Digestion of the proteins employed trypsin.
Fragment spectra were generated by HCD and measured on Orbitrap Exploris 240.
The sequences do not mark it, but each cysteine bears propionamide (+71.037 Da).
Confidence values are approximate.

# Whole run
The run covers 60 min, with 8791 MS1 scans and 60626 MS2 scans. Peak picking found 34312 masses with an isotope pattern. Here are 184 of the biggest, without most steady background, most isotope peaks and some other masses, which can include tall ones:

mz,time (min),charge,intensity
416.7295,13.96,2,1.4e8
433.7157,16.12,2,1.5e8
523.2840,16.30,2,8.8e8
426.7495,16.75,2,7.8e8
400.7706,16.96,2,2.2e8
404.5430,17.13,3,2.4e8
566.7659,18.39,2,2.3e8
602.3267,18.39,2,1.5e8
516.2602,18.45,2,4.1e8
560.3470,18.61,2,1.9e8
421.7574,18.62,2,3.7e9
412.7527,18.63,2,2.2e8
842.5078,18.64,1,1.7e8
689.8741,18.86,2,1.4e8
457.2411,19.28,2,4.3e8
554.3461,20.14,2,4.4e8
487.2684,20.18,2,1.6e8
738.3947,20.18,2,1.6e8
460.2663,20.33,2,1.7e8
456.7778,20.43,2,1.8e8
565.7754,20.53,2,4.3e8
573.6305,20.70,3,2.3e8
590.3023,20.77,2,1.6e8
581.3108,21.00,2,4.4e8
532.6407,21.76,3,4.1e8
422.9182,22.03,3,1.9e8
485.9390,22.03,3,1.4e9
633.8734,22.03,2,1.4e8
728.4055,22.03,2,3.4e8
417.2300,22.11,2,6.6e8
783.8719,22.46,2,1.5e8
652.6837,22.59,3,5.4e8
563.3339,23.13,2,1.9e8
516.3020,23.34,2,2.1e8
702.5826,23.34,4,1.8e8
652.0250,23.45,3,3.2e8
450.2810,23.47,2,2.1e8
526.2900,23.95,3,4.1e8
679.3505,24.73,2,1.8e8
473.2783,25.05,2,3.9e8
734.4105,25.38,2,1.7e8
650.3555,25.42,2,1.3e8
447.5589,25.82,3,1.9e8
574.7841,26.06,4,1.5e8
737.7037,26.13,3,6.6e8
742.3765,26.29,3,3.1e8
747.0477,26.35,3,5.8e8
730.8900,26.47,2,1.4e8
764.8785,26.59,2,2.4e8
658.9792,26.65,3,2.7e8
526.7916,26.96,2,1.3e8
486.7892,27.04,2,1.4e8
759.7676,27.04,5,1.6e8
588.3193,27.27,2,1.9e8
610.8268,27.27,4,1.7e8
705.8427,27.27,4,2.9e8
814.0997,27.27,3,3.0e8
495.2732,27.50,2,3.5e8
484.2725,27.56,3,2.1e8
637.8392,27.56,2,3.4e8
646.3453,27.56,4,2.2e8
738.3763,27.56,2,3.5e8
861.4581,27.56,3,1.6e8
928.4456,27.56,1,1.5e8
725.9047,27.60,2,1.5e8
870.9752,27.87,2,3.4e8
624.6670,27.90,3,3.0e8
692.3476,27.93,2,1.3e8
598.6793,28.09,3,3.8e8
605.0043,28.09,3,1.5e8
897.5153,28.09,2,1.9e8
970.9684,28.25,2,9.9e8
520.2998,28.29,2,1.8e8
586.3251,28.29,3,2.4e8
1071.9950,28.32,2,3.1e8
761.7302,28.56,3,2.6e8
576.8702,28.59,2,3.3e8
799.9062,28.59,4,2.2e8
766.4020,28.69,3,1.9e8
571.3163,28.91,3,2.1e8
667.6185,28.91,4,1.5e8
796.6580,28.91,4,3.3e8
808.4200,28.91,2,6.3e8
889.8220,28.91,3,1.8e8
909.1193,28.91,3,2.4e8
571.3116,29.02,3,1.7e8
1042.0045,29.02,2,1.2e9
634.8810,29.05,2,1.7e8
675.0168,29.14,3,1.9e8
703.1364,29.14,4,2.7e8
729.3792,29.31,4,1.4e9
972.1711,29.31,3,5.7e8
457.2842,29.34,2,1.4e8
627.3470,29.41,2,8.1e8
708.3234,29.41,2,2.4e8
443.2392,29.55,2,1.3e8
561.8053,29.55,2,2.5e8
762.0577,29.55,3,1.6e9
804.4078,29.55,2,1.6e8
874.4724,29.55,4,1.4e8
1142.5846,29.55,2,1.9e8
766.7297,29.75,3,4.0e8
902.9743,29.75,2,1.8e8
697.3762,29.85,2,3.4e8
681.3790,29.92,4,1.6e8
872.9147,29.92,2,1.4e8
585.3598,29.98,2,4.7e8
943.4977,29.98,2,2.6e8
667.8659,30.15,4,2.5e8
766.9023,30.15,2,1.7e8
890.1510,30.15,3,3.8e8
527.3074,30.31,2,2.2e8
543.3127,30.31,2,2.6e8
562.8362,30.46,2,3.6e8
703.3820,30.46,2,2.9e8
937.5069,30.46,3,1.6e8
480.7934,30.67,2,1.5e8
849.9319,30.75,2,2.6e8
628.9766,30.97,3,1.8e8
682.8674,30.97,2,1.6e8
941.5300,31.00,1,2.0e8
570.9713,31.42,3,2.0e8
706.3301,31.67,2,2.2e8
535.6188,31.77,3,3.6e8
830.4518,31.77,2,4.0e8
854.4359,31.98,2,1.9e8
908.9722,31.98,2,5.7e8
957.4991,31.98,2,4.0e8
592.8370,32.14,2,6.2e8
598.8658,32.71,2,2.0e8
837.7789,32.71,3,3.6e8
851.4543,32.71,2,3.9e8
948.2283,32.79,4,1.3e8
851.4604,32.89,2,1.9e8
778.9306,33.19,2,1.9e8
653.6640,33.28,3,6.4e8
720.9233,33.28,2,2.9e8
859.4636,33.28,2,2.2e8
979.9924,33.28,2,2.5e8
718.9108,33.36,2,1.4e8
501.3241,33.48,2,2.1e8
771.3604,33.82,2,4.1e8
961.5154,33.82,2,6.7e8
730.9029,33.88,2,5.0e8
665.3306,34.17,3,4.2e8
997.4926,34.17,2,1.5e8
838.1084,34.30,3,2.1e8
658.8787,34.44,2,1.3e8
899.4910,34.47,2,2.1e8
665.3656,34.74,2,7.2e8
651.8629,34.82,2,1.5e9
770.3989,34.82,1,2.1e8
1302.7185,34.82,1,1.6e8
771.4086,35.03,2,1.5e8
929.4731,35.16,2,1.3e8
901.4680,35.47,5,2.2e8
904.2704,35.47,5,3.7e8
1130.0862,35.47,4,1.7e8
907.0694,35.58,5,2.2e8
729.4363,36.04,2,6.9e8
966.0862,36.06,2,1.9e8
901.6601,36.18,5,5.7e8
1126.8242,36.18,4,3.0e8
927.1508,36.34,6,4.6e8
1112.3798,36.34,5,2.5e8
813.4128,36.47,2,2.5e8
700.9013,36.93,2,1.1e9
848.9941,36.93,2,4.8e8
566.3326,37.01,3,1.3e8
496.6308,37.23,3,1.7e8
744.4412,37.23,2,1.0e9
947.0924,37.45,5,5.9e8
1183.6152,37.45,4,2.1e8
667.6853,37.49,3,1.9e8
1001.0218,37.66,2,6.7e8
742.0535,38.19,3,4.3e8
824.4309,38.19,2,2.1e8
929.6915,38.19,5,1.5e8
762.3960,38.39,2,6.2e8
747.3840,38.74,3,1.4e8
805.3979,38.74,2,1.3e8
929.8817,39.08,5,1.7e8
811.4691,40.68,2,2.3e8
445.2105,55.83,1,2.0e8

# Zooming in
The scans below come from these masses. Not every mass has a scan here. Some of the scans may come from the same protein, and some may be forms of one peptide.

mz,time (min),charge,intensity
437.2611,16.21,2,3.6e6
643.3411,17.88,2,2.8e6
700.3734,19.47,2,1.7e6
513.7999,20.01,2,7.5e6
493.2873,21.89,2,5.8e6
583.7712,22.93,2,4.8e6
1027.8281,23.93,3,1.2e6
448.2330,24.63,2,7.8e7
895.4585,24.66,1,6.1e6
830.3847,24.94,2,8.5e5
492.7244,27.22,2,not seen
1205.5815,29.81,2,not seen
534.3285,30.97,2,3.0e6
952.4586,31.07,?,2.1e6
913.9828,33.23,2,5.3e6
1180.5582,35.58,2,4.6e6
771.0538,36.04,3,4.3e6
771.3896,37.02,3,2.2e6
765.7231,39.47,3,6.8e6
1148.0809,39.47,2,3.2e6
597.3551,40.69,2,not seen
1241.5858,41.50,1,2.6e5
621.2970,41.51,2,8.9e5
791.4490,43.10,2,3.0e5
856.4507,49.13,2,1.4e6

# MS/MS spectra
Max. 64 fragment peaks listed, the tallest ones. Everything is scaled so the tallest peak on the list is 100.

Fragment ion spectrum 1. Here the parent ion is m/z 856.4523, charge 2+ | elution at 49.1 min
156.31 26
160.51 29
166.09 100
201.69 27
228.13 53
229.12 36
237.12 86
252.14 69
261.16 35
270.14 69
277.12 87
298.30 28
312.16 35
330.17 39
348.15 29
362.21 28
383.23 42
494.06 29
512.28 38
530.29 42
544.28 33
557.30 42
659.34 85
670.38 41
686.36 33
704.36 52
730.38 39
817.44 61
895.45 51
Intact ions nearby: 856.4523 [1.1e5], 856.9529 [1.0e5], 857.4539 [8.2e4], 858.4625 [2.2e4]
Sequences that fit:
- IDTINLFPATLFEAF - almost certain, 99%
Labelled peaks: 166.09 = y1, 229.12 = b2, 237.12 = y2, 312.16 = b3-H2O, 330.17 = b3, 348.15 = y3-H2O, 362.21 = TLF internal, 383.23 = PATL internal, 557.30 = b5, 659.34 = PATLFE internal, 670.38 = b6, 817.44 = b7, 895.45 = y8

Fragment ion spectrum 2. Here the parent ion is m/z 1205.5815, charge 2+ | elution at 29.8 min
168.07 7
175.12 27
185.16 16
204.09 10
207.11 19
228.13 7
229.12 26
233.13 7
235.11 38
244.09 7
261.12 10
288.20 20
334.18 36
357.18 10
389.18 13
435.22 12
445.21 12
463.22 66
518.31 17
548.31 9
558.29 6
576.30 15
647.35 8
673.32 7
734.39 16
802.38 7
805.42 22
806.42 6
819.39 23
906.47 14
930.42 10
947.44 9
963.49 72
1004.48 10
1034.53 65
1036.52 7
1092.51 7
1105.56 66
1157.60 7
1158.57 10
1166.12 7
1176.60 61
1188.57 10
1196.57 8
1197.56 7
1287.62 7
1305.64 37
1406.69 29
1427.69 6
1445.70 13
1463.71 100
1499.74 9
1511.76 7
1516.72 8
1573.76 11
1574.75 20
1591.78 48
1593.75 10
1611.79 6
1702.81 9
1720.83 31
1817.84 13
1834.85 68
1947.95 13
Sequences that fit:
- SFVEINEQGTEAAAGTASEMVLR - almost certain, 99%
Labelled peaks: 175.12 = y1, 207.11 = a2, 228.13 = IN internal, 229.12 = VE internal, 235.11 = b2, 244.09 = NE internal, 288.20 = y2, 334.18 = b3, 357.18 = EIN internal, 435.22 = a4, 445.21 = b4-H2O, 463.22 = b4, 518.31 = y4, 548.31 = a5, 558.29 = b5-H2O, 576.30 = b5, 647.35 = y5, 673.32 = b6-NH3, 734.39 = y6, 805.42 = y7, 819.39 = b7, 906.47 = y8, 930.42 = b8-NH3, 947.44 = b8, 963.49 = y9, 1034.53 = y10, 1105.56 = y11, 1176.60 = y12, 1196.57 = prec-H2O 2+, 1287.62 = y13-H2O, 1305.64 = y13, 1406.69 = y14, 1445.70 = y15-H2O, 1463.71 = y15, 1573.76 = y16-H2O, 1574.75 = y16-NH3, 1591.78 = y16, 1702.81 = y17-H2O, 1720.83 = y17, 1817.84 = y18-NH3, 1834.85 = y18, 1947.95 = y19

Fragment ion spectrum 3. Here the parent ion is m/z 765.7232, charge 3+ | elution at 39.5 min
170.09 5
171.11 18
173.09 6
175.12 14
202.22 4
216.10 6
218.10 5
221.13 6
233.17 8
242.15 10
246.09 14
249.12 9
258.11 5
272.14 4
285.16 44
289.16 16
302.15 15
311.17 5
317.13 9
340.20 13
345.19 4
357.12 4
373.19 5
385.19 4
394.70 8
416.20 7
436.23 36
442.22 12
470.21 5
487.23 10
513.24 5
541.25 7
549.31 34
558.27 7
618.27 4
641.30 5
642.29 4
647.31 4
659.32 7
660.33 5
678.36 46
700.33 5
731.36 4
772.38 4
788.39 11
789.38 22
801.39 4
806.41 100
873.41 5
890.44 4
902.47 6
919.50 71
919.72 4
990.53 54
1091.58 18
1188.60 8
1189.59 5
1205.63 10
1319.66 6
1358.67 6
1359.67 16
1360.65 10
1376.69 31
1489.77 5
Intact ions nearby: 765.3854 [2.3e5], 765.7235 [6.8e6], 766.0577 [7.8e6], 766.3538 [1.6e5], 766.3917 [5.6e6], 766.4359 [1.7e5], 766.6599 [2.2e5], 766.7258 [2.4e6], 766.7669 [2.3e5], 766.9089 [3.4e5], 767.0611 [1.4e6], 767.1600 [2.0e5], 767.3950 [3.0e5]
Sequences that fit:
- GLNMAATFIGNNTAIQELFNR - almost certain, 99%
Labelled peaks: 171.11 = b2, 173.09 = AT internal, 175.12 = y1, 216.10 = NT internal, 218.10 = NM-CO internal, 221.13 = TF-CO internal, 242.15 = IQ internal, 246.09 = NM internal, 249.12 = TF internal, 258.11 = QE internal, 272.14 = y2-NH3, 285.16 = b3, 289.16 = y2, 317.13 = NMA internal, 394.70 = y6-H2O 2+, 416.20 = b4, 436.23 = y3, 470.21 = b5-NH3, 487.23 = b5, 541.25 = b6-NH3, 549.31 = y4, 558.27 = b6, 641.30 = b7-H2O, 642.29 = b7-NH3, 659.32 = b7, 660.33 = y11 2+, 678.36 = y5, 789.38 = y6-NH3, 806.41 = y6, 902.47 = y7-NH3, 919.50 = y7, 990.53 = y8, 1091.58 = y9, 1188.60 = y10-NH3, 1205.63 = y10, 1319.66 = y11, 1359.67 = y12-NH3, 1376.69 = y12

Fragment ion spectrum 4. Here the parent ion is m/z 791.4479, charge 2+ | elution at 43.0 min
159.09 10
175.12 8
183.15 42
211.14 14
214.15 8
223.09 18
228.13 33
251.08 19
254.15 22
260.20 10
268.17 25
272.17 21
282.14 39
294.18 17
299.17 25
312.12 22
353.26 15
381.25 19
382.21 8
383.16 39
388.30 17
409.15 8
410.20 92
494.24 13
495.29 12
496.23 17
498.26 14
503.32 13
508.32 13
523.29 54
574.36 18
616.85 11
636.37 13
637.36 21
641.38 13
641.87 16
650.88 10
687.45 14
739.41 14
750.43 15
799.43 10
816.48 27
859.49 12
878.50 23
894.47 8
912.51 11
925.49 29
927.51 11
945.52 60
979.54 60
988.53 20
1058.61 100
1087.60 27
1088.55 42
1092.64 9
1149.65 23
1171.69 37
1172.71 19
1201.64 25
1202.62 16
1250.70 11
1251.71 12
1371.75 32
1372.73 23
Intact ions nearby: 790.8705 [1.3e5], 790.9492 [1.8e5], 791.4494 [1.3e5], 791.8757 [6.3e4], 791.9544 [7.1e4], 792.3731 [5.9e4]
Sequences that fit:
- PIGLLYWQLPEPR - highly likely, 90%
Labelled peaks: 159.09 = immonium W, 175.12 = y1, 183.15 = a2, 211.14 = b2, 268.17 = b3, 272.17 = y2, 353.26 = a4, 381.25 = b4, 498.26 = y4, 739.41 = y6, 925.49 = y7, 1088.55 = y8, 1201.64 = y9, 1371.75 = y11

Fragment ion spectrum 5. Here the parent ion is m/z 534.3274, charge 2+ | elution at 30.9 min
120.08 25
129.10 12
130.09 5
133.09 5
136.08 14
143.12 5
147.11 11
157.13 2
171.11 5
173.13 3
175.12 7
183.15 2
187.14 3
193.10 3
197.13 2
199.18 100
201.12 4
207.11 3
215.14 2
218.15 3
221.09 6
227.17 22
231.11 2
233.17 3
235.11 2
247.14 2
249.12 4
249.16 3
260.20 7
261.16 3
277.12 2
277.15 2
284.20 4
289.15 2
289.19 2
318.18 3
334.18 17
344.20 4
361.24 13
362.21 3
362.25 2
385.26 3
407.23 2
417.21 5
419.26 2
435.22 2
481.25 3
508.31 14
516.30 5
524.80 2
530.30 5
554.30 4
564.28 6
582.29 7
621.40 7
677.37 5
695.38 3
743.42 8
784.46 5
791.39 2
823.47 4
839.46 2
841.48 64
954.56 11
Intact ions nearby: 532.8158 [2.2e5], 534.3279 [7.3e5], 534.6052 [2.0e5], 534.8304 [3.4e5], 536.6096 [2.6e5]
Sequences that fit:
- IIGYIFTLK - almost certain, 99%
Labelled peaks: 120.08 = immonium F, 129.10 = y1-H2O, 130.09 = y1-NH3, 136.08 = immonium Y, 143.12 = IG-CO internal, 147.11 = y1, 171.11 = IG internal, 187.14 = TL-CO internal, 193.10 = GY-CO internal, 197.13 = TL-H2O internal, 199.18 = a2, 215.14 = TL internal, 221.09 = GY internal, 227.17 = b2, 231.11 = FT-H2O internal, 233.17 = IF-CO internal, 249.12 = FT internal, 249.16 = YI-CO internal, 260.20 = y2, 261.16 = IF internal, 277.15 = YI internal, 284.20 = b3, 334.18 = IGY internal, 344.20 = IFT-H2O internal, 361.24 = y3, 362.21 = IFT internal, 481.25 = GYIF internal, 508.31 = y4, 621.40 = y5, 784.46 = y6, 823.47 = y7-H2O, 841.48 = y7, 954.56 = y8

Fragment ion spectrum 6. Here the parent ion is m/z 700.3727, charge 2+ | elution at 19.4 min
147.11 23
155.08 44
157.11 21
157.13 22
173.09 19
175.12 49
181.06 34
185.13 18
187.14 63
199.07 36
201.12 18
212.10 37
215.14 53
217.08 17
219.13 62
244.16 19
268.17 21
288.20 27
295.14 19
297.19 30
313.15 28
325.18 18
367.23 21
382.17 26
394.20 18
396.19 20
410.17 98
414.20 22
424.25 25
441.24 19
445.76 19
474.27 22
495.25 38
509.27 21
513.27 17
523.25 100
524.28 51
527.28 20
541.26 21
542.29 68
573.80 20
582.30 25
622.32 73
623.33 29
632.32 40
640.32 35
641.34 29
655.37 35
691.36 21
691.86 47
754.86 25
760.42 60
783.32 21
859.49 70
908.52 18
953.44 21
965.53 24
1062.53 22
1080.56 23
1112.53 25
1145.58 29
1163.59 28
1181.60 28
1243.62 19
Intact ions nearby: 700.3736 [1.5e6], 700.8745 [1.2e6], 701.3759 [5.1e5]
Sequences that fit:
- ESGPGLVKPSQTLS - highly likely, 90%
Labelled peaks: 199.07 = b2-H2O, 201.12 = y2-H2O, 212.10 = GPG internal, 217.08 = b2, 219.13 = y2, 268.17 = PGL internal, 295.14 = PSQ-H2O internal, 313.15 = PSQ internal, 325.18 = GPGL internal, 367.23 = PGLV internal, 410.17 = b5-H2O, 414.20 = PSQT internal, 441.24 = KPSQ internal, 513.27 = a6, 523.25 = b6-H2O, 527.28 = PSQTL internal, 541.26 = b6, 582.30 = b12-H2O 2+, 622.32 = b7-H2O, 632.32 = y6, 640.32 = b7, 691.36 = prec-H2O 2+, 691.86 = prec-NH3 2+, 760.42 = y7, 859.49 = y8, 1080.56 = b11, 1163.59 = b12-H2O, 1181.60 = b12

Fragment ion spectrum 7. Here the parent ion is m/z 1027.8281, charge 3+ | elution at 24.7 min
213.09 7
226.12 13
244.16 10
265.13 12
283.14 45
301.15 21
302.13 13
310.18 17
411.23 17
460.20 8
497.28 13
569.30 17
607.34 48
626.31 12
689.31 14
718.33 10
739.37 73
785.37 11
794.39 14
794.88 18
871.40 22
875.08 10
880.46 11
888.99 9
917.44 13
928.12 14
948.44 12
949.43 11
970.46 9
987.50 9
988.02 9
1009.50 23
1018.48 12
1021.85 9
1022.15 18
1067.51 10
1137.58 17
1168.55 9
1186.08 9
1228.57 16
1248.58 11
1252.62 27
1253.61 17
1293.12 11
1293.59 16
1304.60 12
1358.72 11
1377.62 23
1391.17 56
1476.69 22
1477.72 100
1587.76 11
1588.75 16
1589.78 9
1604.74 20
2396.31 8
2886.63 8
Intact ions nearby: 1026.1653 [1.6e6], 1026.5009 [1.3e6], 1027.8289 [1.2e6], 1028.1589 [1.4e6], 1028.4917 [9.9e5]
Sequences that fit:
- DGKPVESGFTTEEVQPQN[+0.9840]KESWPVTYK - almost certain, 98%
Labelled peaks: 226.12 = QP internal, 283.14 = b3-H2O, 301.15 = b3, 310.18 = y2, 411.23 = y3, 497.28 = b5, 569.30 = y9 2+, 607.34 = y5, 626.31 = b6, 689.31 = b13 2+, 739.37 = y12 2+, 794.39 = y13-H2O 2+, 794.88 = y13-NH3 2+, 880.46 = y7, 917.44 = b9, 1009.50 = y8, 1018.48 = b10, 1022.15 = prec-NH3 3+, 1137.58 = y9, 1228.57 = y21 2+, 1248.58 = b12, 1252.62 = y10, 1293.12 = y22 2+, 1377.62 = b13, 1391.17 = y24 2+, 1476.69 = b14, 1477.72 = y12, 1587.76 = y13-H2O, 1588.75 = y13-NH3, 1604.74 = b15

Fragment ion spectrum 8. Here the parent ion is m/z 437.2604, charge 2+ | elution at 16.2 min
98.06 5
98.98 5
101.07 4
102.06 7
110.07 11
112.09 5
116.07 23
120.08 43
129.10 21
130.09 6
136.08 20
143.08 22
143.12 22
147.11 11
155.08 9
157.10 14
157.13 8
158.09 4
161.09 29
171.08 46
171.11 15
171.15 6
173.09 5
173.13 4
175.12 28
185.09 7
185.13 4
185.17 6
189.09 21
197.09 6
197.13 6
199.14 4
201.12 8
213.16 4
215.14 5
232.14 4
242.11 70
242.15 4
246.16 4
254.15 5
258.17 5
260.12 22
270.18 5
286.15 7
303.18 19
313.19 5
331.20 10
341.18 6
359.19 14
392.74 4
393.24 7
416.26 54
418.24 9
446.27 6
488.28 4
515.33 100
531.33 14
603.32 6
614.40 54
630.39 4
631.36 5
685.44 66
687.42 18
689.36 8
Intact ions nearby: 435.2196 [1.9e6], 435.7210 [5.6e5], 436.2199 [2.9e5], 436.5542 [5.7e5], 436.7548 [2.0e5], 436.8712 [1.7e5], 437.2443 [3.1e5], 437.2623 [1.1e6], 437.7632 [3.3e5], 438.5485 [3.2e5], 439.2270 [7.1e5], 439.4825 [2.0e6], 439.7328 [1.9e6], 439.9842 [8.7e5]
Sequences that fit:
- STAVVIAGR - almost certain, 99%
Labelled peaks: 112.09 = immonium R-NH3, 143.12 = AV-CO internal, 155.08 = TA-H2O internal, 157.13 = IA-CO internal, 158.09 = y1-NH3, 161.09 = a2, 171.08 = b2-H2O, 171.11 = AV internal, 171.15 = VV-CO internal, 173.09 = TA internal, 175.12 = y1, 185.13 = IA internal, 185.17 = VI-CO internal, 189.09 = b2, 199.14 = VV internal, 213.16 = VI internal, 232.14 = y2, 242.11 = b3-H2O, 258.17 = y5 2+, 260.12 = b3, 270.18 = AVV internal, 286.15 = y3-NH3, 303.18 = y3, 331.20 = a4, 341.18 = b4-H2O, 359.19 = b4, 416.26 = y4, 515.33 = y5, 614.40 = y6, 685.44 = y7

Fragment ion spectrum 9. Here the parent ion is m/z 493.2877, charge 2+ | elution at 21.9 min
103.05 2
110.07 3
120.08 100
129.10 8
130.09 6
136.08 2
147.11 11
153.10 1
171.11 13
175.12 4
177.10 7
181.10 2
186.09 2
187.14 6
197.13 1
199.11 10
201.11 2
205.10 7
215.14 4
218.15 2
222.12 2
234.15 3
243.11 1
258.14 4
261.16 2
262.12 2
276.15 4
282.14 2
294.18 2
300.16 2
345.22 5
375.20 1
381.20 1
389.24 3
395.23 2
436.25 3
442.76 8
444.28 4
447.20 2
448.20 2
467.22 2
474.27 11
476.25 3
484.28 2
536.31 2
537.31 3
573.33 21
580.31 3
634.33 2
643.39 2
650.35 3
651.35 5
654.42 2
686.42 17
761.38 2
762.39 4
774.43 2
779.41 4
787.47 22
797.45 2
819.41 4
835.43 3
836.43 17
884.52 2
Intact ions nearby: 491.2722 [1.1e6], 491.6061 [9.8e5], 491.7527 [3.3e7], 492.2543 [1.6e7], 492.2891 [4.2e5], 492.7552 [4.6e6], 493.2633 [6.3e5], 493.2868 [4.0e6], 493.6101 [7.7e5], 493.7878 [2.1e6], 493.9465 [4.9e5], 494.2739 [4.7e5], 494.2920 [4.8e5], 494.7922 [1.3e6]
Sequences that fit:
- TPTLVEIGR - almost certain, 99%
Labelled peaks: 171.11 = a2, 175.12 = y1, 181.10 = b2-H2O, 199.11 = b2, 282.14 = b3-H2O, 300.16 = b3, 345.22 = y3, 395.23 = b4-H2O, 442.76 = y8 2+, 474.27 = y4, 484.28 = prec-H2O 2+, 573.33 = y5, 686.42 = y6, 787.47 = y7, 884.52 = y8

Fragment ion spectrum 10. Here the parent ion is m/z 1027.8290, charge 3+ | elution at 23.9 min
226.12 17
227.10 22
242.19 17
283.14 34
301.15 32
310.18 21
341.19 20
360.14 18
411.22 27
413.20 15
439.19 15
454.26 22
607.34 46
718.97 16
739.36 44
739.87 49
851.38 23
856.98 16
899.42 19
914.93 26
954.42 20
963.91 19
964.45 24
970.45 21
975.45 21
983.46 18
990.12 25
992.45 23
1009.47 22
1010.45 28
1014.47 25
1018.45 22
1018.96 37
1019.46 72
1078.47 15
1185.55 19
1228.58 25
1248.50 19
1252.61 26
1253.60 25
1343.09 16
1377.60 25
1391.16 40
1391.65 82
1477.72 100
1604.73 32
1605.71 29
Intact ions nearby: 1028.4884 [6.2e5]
The same precursor as scan 7. Shared peaks include scan 7's y2, y3, y5, y10, y12, y12 2+, y21 2+ and y24 2+.
Sequences that fit:
- DGKPVESGFTTEEVQPQN[+0.9840]KESWPVTYK - more likely than not, 80%
- DGKPVESGFTTEEVQPQ[+0.9840]NKESWPVTYK - less likely, 5%
Too few site-determining ions to place the modification firmly.
Labelled peaks (first sequence): 226.12 = QP internal, 283.14 = b3-H2O, 301.15 = b3, 310.18 = y2, 360.14 = TEE internal, 411.22 = y3, 454.26 = KPVE internal, 607.34 = y5, 739.36 = y12 2+, 851.38 = b16 2+, 899.42 = b9-H2O, 992.45 = y8-NH3, 1228.58 = y21 2+, 1252.61 = y10, 1377.60 = b13, 1391.16 = y24 2+, 1477.72 = y12, 1604.73 = b15

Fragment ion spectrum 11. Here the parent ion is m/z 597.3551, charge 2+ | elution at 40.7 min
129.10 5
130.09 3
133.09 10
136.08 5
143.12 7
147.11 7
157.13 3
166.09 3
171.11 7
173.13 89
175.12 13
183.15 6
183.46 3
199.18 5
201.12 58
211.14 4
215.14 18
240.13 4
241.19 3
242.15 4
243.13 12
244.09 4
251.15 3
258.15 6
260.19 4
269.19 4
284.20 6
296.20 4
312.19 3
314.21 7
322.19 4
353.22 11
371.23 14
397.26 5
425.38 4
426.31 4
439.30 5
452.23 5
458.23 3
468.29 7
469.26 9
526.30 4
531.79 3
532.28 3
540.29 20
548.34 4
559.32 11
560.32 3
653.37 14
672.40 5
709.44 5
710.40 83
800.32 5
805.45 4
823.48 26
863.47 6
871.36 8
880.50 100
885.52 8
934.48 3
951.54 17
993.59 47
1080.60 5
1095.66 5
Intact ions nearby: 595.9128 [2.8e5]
Sequences that fit:
- SLLGLGLAFFR - almost certain, 99%
Labelled peaks: 143.12 = LG-CO internal, 171.11 = LG internal, 173.13 = a2, 175.12 = y1, 201.12 = b2, 242.15 = GLA internal, 284.20 = LLG internal, 296.20 = b3-H2O, 314.21 = b3, 322.19 = y2, 353.22 = b4-H2O, 371.23 = b4, 452.23 = y3-NH3, 469.26 = y3, 540.29 = y4, 653.37 = y5, 710.40 = y6, 823.48 = y7, 863.47 = y8-NH3, 880.50 = y8, 993.59 = y9

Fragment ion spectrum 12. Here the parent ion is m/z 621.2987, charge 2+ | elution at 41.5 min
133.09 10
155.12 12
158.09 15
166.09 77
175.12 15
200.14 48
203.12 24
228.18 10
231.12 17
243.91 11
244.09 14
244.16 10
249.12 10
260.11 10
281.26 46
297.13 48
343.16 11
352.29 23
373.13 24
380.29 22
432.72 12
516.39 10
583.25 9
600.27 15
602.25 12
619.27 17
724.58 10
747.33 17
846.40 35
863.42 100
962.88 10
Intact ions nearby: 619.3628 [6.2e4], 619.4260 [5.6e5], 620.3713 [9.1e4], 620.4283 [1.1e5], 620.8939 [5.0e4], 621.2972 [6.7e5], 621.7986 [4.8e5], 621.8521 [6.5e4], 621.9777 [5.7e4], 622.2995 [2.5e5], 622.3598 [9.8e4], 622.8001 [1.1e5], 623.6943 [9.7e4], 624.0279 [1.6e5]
Sequences that fit:
- NIDQEFVVMF - almost certain, 99%
Labelled peaks: 166.09 = y1, 200.14 = a2, 297.13 = y2, 343.16 = b3, 373.13 = DQE internal, 583.25 = b5-NH3, 600.27 = b5, 747.33 = b6, 846.40 = b7

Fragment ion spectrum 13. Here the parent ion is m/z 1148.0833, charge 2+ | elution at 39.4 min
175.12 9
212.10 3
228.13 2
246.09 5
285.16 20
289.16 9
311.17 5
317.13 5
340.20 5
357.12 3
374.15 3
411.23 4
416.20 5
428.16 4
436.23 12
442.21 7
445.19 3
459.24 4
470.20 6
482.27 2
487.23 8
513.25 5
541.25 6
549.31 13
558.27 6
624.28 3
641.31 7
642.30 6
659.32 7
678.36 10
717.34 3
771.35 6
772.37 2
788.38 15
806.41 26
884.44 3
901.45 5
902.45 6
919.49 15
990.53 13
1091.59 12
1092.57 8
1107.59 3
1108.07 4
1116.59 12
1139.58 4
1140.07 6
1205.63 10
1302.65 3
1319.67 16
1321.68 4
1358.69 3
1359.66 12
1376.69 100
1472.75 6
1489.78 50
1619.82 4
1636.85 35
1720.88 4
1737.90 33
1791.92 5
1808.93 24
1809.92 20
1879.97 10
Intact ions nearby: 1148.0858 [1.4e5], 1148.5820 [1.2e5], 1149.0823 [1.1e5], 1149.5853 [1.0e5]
The same neutral mass as scan 3, at another charge and at about the same time. Shared peaks include that scan's y4, y5, y6, y8, y9, y10, y11 and y12.
Sequences that fit:
- GLNMAATFIGNNTAIQELFNR - almost certain, 99%
Labelled peaks: 175.12 = y1, 228.13 = LN internal, 246.09 = NM internal, 285.16 = b3, 289.16 = y2, 317.13 = NMA internal, 416.20 = b4, 436.23 = y3, 459.24 = a5, 470.20 = b5-NH3, 487.23 = b5, 541.25 = b6-NH3, 549.31 = y4, 558.27 = b6, 641.31 = b7-H2O, 642.30 = b7-NH3, 659.32 = b7, 678.36 = y5, 788.38 = b8-H2O, 806.41 = y6, 901.45 = b9-H2O, 902.45 = b9-NH3, 990.53 = y8, 1091.59 = y9, 1139.58 = prec-NH3 2+, 1205.63 = y10, 1302.65 = y11-NH3, 1319.67 = y11, 1358.69 = y12-H2O, 1376.69 = y12, 1619.82 = y14-NH3, 1636.85 = y14, 1720.88 = y15-NH3, 1737.90 = y15, 1791.92 = y16-NH3, 1808.93 = y16, 1879.97 = y17

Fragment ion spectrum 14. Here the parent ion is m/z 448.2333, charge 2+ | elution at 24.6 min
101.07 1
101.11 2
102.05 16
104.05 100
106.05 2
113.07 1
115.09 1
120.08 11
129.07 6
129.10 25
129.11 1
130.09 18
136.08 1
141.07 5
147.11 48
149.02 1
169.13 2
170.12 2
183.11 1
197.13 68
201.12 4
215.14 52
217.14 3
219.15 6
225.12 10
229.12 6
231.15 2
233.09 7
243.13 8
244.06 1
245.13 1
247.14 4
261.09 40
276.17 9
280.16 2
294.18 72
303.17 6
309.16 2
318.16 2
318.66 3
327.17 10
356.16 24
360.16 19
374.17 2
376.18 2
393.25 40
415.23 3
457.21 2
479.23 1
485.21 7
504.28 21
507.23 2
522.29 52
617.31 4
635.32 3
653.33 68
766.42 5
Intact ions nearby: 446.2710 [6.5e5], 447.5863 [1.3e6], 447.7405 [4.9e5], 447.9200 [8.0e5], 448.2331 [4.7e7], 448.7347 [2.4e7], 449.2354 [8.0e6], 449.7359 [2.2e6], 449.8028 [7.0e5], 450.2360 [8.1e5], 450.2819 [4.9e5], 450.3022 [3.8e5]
Sequences that fit:
- ELMEVFK - almost certain, 99%
Labelled peaks: 101.11 = immonium K, 102.05 = a1, 104.05 = immonium M, 120.08 = immonium F, 129.10 = y1-H2O, 130.09 = y1-NH3, 147.11 = y1, 201.12 = EV-CO internal, 215.14 = a2, 217.14 = LM-CO internal, 219.15 = VF-CO internal, 225.12 = b2-H2O, 229.12 = EV internal, 233.09 = ME-CO internal, 243.13 = b2, 245.13 = LM internal, 247.14 = VF internal, 261.09 = ME internal, 276.17 = y2-H2O, 294.18 = y2, 318.16 = y5-H2O 2+, 318.66 = y5-NH3 2+, 327.17 = y5 2+, 356.16 = b3-H2O, 360.16 = MEV internal, 374.17 = b3, 376.18 = EVF internal, 393.25 = y3, 485.21 = b4-H2O, 504.28 = y4-H2O, 507.23 = MEVF internal, 522.29 = y4, 635.32 = y5-H2O, 653.33 = y5, 766.42 = y6

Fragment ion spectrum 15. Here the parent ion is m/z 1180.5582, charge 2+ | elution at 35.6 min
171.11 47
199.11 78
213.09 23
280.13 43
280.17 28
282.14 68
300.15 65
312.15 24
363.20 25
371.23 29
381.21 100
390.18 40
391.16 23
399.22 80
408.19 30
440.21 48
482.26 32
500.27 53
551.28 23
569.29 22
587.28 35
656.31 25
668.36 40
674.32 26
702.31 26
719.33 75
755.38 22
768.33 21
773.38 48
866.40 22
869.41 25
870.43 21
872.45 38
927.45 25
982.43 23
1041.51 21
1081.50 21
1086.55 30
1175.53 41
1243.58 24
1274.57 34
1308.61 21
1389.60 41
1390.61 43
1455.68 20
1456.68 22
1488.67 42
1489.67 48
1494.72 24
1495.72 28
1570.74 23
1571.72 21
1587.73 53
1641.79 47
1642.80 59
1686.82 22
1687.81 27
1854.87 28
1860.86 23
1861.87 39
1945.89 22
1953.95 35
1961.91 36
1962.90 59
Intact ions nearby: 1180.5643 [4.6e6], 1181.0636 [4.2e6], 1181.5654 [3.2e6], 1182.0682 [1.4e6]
Sequences that fit:
- TPTVTCVVVDVGHDFPDVQFN - almost certain, 99%
Labelled peaks: 171.11 = a2, 199.11 = b2, 213.09 = PD internal, 280.13 = y2, 282.14 = b3-H2O, 300.15 = b3, 312.15 = PDV internal, 381.21 = b4-H2O, 390.18 = y3-H2O, 391.16 = y3-NH3, 399.22 = b4, 408.19 = y3, 440.21 = PDVQ internal, 482.26 = b5-H2O, 500.27 = b5, 587.28 = PDVQF internal, 656.31 = b6-H2O, 674.32 = b6, 702.31 = y6-NH3, 719.33 = y6, 755.38 = b7-H2O, 773.38 = b7, 866.40 = y7, 872.45 = b8, 927.45 = b17 2+, 1086.55 = b10, 1274.57 = y11, 1389.60 = y12, 1390.61 = y12 isotope, 1488.67 = y13, 1489.67 = y13 isotope, 1494.72 = b14, 1495.72 = b14 isotope, 1587.73 = y14, 1641.79 = b15, 1642.80 = b15 isotope, 1686.82 = y15, 1687.81 = y15 isotope, 1860.86 = y16, 1861.87 = y16 isotope, 1961.91 = y17, 1962.90 = y17 isotope

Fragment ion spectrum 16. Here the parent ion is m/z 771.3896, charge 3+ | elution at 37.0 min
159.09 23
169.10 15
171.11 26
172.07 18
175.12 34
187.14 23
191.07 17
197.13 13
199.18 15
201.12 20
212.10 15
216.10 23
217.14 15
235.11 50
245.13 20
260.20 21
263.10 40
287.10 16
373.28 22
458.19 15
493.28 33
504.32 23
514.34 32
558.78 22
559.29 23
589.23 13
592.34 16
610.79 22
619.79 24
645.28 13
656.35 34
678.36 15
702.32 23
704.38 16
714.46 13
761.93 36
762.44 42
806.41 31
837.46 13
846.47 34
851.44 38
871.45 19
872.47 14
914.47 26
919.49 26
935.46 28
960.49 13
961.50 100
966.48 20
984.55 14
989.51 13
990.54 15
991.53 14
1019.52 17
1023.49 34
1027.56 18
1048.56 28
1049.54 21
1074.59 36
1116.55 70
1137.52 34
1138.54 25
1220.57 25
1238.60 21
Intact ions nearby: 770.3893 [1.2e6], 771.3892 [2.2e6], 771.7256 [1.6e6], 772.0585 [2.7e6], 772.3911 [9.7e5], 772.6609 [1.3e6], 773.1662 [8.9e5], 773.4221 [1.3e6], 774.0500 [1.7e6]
Sequences that fit:
- GLNM[+15.9949]AATFIGNNTAIQELFNR via the M+1 peak - more likely than not, 80%
Labelled peaks: 171.11 = b2, 175.12 = y1, 678.36 = y5, 806.41 = y6, 919.49 = y7, 935.46 = b9, 990.54 = y8, 1220.57 = b12

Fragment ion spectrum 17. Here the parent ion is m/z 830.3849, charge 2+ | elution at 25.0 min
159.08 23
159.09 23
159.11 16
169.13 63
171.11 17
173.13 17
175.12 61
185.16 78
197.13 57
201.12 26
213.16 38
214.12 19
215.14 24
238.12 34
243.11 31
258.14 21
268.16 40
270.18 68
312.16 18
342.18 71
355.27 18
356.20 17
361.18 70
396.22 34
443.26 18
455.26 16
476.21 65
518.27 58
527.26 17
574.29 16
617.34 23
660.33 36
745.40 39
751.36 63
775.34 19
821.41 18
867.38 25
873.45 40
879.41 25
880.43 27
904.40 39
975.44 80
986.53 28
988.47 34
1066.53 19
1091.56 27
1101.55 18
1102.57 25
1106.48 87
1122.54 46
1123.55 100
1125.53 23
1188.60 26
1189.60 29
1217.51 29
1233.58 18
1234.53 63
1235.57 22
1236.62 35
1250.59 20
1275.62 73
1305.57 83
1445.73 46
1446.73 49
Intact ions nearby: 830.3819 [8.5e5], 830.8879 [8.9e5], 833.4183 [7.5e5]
Sequences that fit:
- GTPVAQMAEDAIDGER - almost certain, 99%
Labelled peaks: 159.08 = b2, 175.12 = y1, 238.12 = b3-H2O, 268.16 = PVA internal, 361.18 = y3, 396.22 = PVAQ internal, 476.21 = y4, 527.26 = PVAQM internal, 660.33 = y6, 751.36 = y14 2+, 775.34 = y7, 904.40 = y8, 975.44 = y9, 1106.48 = y10, 1217.51 = y11-NH3, 1234.53 = y11, 1305.57 = y12

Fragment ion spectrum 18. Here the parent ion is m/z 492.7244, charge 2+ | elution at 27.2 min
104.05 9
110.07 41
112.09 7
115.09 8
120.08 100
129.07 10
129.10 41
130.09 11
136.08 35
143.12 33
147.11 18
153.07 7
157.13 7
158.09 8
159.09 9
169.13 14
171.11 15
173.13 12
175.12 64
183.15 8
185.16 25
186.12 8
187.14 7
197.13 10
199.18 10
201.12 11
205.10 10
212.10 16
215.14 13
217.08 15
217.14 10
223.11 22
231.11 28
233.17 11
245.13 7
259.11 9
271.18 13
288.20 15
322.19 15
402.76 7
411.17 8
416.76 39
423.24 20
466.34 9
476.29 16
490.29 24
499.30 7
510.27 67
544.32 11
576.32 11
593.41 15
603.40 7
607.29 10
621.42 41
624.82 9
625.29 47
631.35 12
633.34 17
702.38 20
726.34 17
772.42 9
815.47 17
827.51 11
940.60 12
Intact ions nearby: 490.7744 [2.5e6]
Sequences that fit:
- [-17.0265]-QFTDSTFR - almost certain, 99%
Labelled peaks: 112.09 = immonium R-NH3, 120.08 = immonium F, 158.09 = y1-NH3, 175.12 = y1, 231.11 = a2, 259.11 = b2, 322.19 = y2, 423.24 = y3, 510.27 = y4, 607.29 = y5-H2O, 625.29 = y5, 726.34 = y6

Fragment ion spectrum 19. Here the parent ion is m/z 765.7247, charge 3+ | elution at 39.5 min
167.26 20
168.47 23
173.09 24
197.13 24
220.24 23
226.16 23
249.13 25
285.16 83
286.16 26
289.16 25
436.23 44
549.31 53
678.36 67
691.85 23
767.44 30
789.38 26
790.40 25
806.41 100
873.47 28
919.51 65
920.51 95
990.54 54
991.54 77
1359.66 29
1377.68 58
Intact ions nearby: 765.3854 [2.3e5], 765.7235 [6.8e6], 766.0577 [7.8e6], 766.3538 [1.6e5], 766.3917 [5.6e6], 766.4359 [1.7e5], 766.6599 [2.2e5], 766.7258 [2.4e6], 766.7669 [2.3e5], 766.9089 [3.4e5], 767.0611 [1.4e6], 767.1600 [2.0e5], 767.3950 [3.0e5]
The same neutral mass as scan 13, in a different charge state and at about the same time. Recurring here: scan 13's b3, y2, y3, y4, y5, y6 and y8.
Sequences that fit:
- GLNMAATFIGNNTAIQELFNR - highly likely, 90%
Labelled peaks: 173.09 = AT internal, 285.16 = b3, 289.16 = y2, 436.23 = y3, 549.31 = y4, 678.36 = y5, 789.38 = y6-NH3, 806.41 = y6, 919.51 = y7, 990.54 = y8, 1359.66 = b14-NH3

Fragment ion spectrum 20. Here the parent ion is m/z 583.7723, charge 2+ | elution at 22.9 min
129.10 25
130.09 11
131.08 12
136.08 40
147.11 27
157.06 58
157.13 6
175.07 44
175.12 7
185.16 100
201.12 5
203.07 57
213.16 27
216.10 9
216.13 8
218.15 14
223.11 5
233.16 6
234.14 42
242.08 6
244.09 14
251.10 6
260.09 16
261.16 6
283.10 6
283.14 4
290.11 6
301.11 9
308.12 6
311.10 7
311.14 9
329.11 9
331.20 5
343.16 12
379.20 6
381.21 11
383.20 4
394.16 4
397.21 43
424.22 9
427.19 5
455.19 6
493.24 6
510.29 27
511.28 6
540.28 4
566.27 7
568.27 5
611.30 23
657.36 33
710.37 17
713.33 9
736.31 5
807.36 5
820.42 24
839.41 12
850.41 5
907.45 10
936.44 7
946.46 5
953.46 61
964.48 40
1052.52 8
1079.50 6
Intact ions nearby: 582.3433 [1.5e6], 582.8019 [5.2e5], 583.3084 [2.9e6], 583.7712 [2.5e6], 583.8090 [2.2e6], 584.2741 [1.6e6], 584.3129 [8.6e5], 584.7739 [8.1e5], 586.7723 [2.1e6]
Sequences that fit:
- SDGSYFLYSK - highly likely, 95%
- SDGSYFIYSK - less likely, 5%
The I/L forms fit the peaks equally well.
Labelled peaks (first sequence): 129.10 = y1-H2O, 130.09 = y1-NH3, 136.08 = immonium Y, 147.11 = y1, 175.07 = a2, 203.07 = b2, 216.13 = y2-H2O, 223.11 = SY-CO internal, 233.16 = FL-CO internal, 234.14 = y2, 242.08 = b3-H2O, 251.10 = SY internal, 260.09 = b3, 261.16 = FL internal, 283.14 = YF-CO internal, 290.11 = GSY-H2O internal, 308.12 = GSY internal, 311.14 = YF internal, 329.11 = b4-H2O, 379.20 = y3-H2O, 397.21 = y3, 424.22 = YFL internal, 455.19 = GSYF internal, 510.29 = y4, 657.36 = y5, 820.42 = y6, 907.45 = y7, 946.46 = y8-H2O, 964.48 = y8, 1079.50 = y9

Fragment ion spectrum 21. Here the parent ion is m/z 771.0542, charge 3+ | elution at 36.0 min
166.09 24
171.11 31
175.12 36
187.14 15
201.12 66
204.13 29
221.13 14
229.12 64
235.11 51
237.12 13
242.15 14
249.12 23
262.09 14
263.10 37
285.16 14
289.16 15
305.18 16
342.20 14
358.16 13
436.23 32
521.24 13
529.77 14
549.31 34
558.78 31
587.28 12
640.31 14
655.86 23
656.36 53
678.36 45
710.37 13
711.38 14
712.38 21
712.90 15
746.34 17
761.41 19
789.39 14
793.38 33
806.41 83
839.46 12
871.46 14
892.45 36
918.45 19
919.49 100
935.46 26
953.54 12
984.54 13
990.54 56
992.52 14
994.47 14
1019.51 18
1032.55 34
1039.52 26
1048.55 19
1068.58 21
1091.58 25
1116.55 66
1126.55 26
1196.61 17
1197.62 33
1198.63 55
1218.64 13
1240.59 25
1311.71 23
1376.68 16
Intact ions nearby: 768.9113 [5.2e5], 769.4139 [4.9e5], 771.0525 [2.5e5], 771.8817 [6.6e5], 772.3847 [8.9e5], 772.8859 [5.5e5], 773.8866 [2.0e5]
Relative to scan 19, the neutral mass is about 15.99 Da heavier. Shared peaks include scan 19's b3, y2, y3, y4, y5, y6 and y8.
Sequences that fit:
- GLNM[+15.9949]AATFIGNNTAIQELFNR - almost certain, 99%
Labelled peaks: 171.11 = b2, 175.12 = y1, 285.16 = b3, 289.16 = y2, 436.23 = y3, 549.31 = y4, 678.36 = y5, 789.39 = y6-NH3, 806.41 = y6, 871.46 = b9-CH4SO, 935.46 = b9, 990.54 = y8, 1091.58 = y9, 1376.68 = y12

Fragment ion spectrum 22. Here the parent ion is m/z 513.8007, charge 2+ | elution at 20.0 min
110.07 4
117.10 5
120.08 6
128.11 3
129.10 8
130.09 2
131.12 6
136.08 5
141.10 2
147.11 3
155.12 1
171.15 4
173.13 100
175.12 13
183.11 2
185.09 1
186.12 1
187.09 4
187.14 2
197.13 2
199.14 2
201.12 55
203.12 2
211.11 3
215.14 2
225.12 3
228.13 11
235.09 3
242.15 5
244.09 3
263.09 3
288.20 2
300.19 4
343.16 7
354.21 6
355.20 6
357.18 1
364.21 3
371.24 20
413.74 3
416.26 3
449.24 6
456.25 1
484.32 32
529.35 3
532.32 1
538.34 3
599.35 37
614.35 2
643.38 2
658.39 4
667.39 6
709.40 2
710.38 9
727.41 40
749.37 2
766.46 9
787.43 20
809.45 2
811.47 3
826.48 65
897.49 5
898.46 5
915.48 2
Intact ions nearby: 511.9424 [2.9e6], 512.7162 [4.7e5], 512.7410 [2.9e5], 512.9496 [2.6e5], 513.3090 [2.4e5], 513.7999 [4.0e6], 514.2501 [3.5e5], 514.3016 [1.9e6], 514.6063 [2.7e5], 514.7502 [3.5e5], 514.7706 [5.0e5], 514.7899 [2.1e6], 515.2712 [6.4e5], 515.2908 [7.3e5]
Sequences that fit:
- TVVQDIPVR - almost certain, 99%
Labelled peaks: 171.15 = VV-CO internal, 173.13 = a2, 175.12 = y1, 183.11 = b2-H2O, 197.13 = PV internal, 199.14 = VV internal, 201.12 = b2, 228.13 = VQ internal, 244.09 = QD internal, 300.19 = b3, 343.16 = VQD internal, 354.21 = y3-NH3, 355.20 = y6-H2O 2+, 357.18 = QDI internal, 364.21 = y6 2+, 371.24 = y3, 413.74 = y7 2+, 456.25 = VQDI internal, 484.32 = y4, 599.35 = y5, 709.40 = y6-H2O, 710.38 = y6-NH3, 727.41 = y6, 809.45 = y7-NH3, 826.48 = y7

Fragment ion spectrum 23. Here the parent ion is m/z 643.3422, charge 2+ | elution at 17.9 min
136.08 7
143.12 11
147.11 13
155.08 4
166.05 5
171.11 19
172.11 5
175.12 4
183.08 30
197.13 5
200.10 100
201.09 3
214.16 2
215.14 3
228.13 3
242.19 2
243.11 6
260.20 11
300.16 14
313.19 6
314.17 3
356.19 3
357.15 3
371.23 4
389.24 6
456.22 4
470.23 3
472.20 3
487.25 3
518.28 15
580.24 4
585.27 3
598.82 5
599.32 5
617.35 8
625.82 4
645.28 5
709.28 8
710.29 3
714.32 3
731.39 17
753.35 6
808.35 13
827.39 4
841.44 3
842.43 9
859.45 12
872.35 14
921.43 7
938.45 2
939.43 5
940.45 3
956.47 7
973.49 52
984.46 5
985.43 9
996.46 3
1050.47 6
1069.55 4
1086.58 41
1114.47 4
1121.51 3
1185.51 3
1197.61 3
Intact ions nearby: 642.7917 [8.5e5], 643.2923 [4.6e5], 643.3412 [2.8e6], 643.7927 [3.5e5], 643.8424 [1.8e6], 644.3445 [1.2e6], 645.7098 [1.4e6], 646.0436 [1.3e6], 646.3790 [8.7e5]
Sequences that fit:
- AQINQNVEELK - almost certain, 99%
Labelled peaks: 147.11 = y1, 172.11 = a2, 183.08 = b2-NH3, 200.10 = b2, 228.13 = IN internal, 242.19 = y2-H2O, 243.11 = NQ internal, 260.20 = y2, 313.19 = b3, 356.19 = QIN internal, 357.15 = NQN internal, 371.23 = y3-H2O, 389.24 = y3, 456.22 = NQNV internal, 472.20 = NVEE internal, 487.25 = y8 2+, 518.28 = y4, 598.82 = y10-H2O 2+, 599.32 = y10-H2O 2+ isotope, 617.35 = y5, 731.39 = y6, 841.44 = y7-H2O, 842.43 = y7-NH3, 859.45 = y7, 956.47 = y8-NH3, 973.49 = y8, 1069.55 = y9-NH3, 1086.58 = y9, 1197.61 = y10-NH3
Likely also present: VAELYEEEM[+15.9949]R (2+, m/z 642.79): 171.11 = b2, 175.12 = y1, 300.16 = b3, 580.24 = y4, 709.28 = y5, 872.35 = y6, 985.43 = y7, 1114.47 = y8, 1185.51 = y9

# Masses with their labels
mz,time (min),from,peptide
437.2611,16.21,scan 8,STAVVIAGR
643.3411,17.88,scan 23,AQINQNVEELK
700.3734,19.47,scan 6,ESGPGLVKPSQTLS
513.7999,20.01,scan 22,TVVQDIPVR
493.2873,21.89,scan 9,TPTLVEIGR
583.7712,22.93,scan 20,SDGSYFLYSK
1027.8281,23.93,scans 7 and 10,DGKPVESGFTTEEVQPQN[+0.9840]KESWPVTYK
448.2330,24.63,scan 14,ELMEVFK
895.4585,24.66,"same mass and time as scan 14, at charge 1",ELMEVFK
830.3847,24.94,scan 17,GTPVAQMAEDAIDGER
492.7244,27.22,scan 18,[-17.0265]-QFTDSTFR
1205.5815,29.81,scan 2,SFVEINEQGTEAAAGTASEMVLR
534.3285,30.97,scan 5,IIGYIFTLK
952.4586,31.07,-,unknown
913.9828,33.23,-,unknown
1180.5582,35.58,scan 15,TPTVTCVVVDVGHDFPDVQFN
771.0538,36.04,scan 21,GLNM[+15.9949]AATFIGNNTAIQELFNR
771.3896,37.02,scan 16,GLNM[+15.9949]AATFIGNNTAIQELFNR via the M+1 peak (uncertain)
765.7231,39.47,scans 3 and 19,GLNMAATFIGNNTAIQELFNR
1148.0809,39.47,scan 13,GLNMAATFIGNNTAIQELFNR
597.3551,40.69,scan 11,SLLGLGLAFFR
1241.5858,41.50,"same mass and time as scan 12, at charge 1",NIDQEFVVMF
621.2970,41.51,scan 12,NIDQEFVVMF
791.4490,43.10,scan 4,PIGLLYWQLPEPR
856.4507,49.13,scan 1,IDTINLFPATLFEAF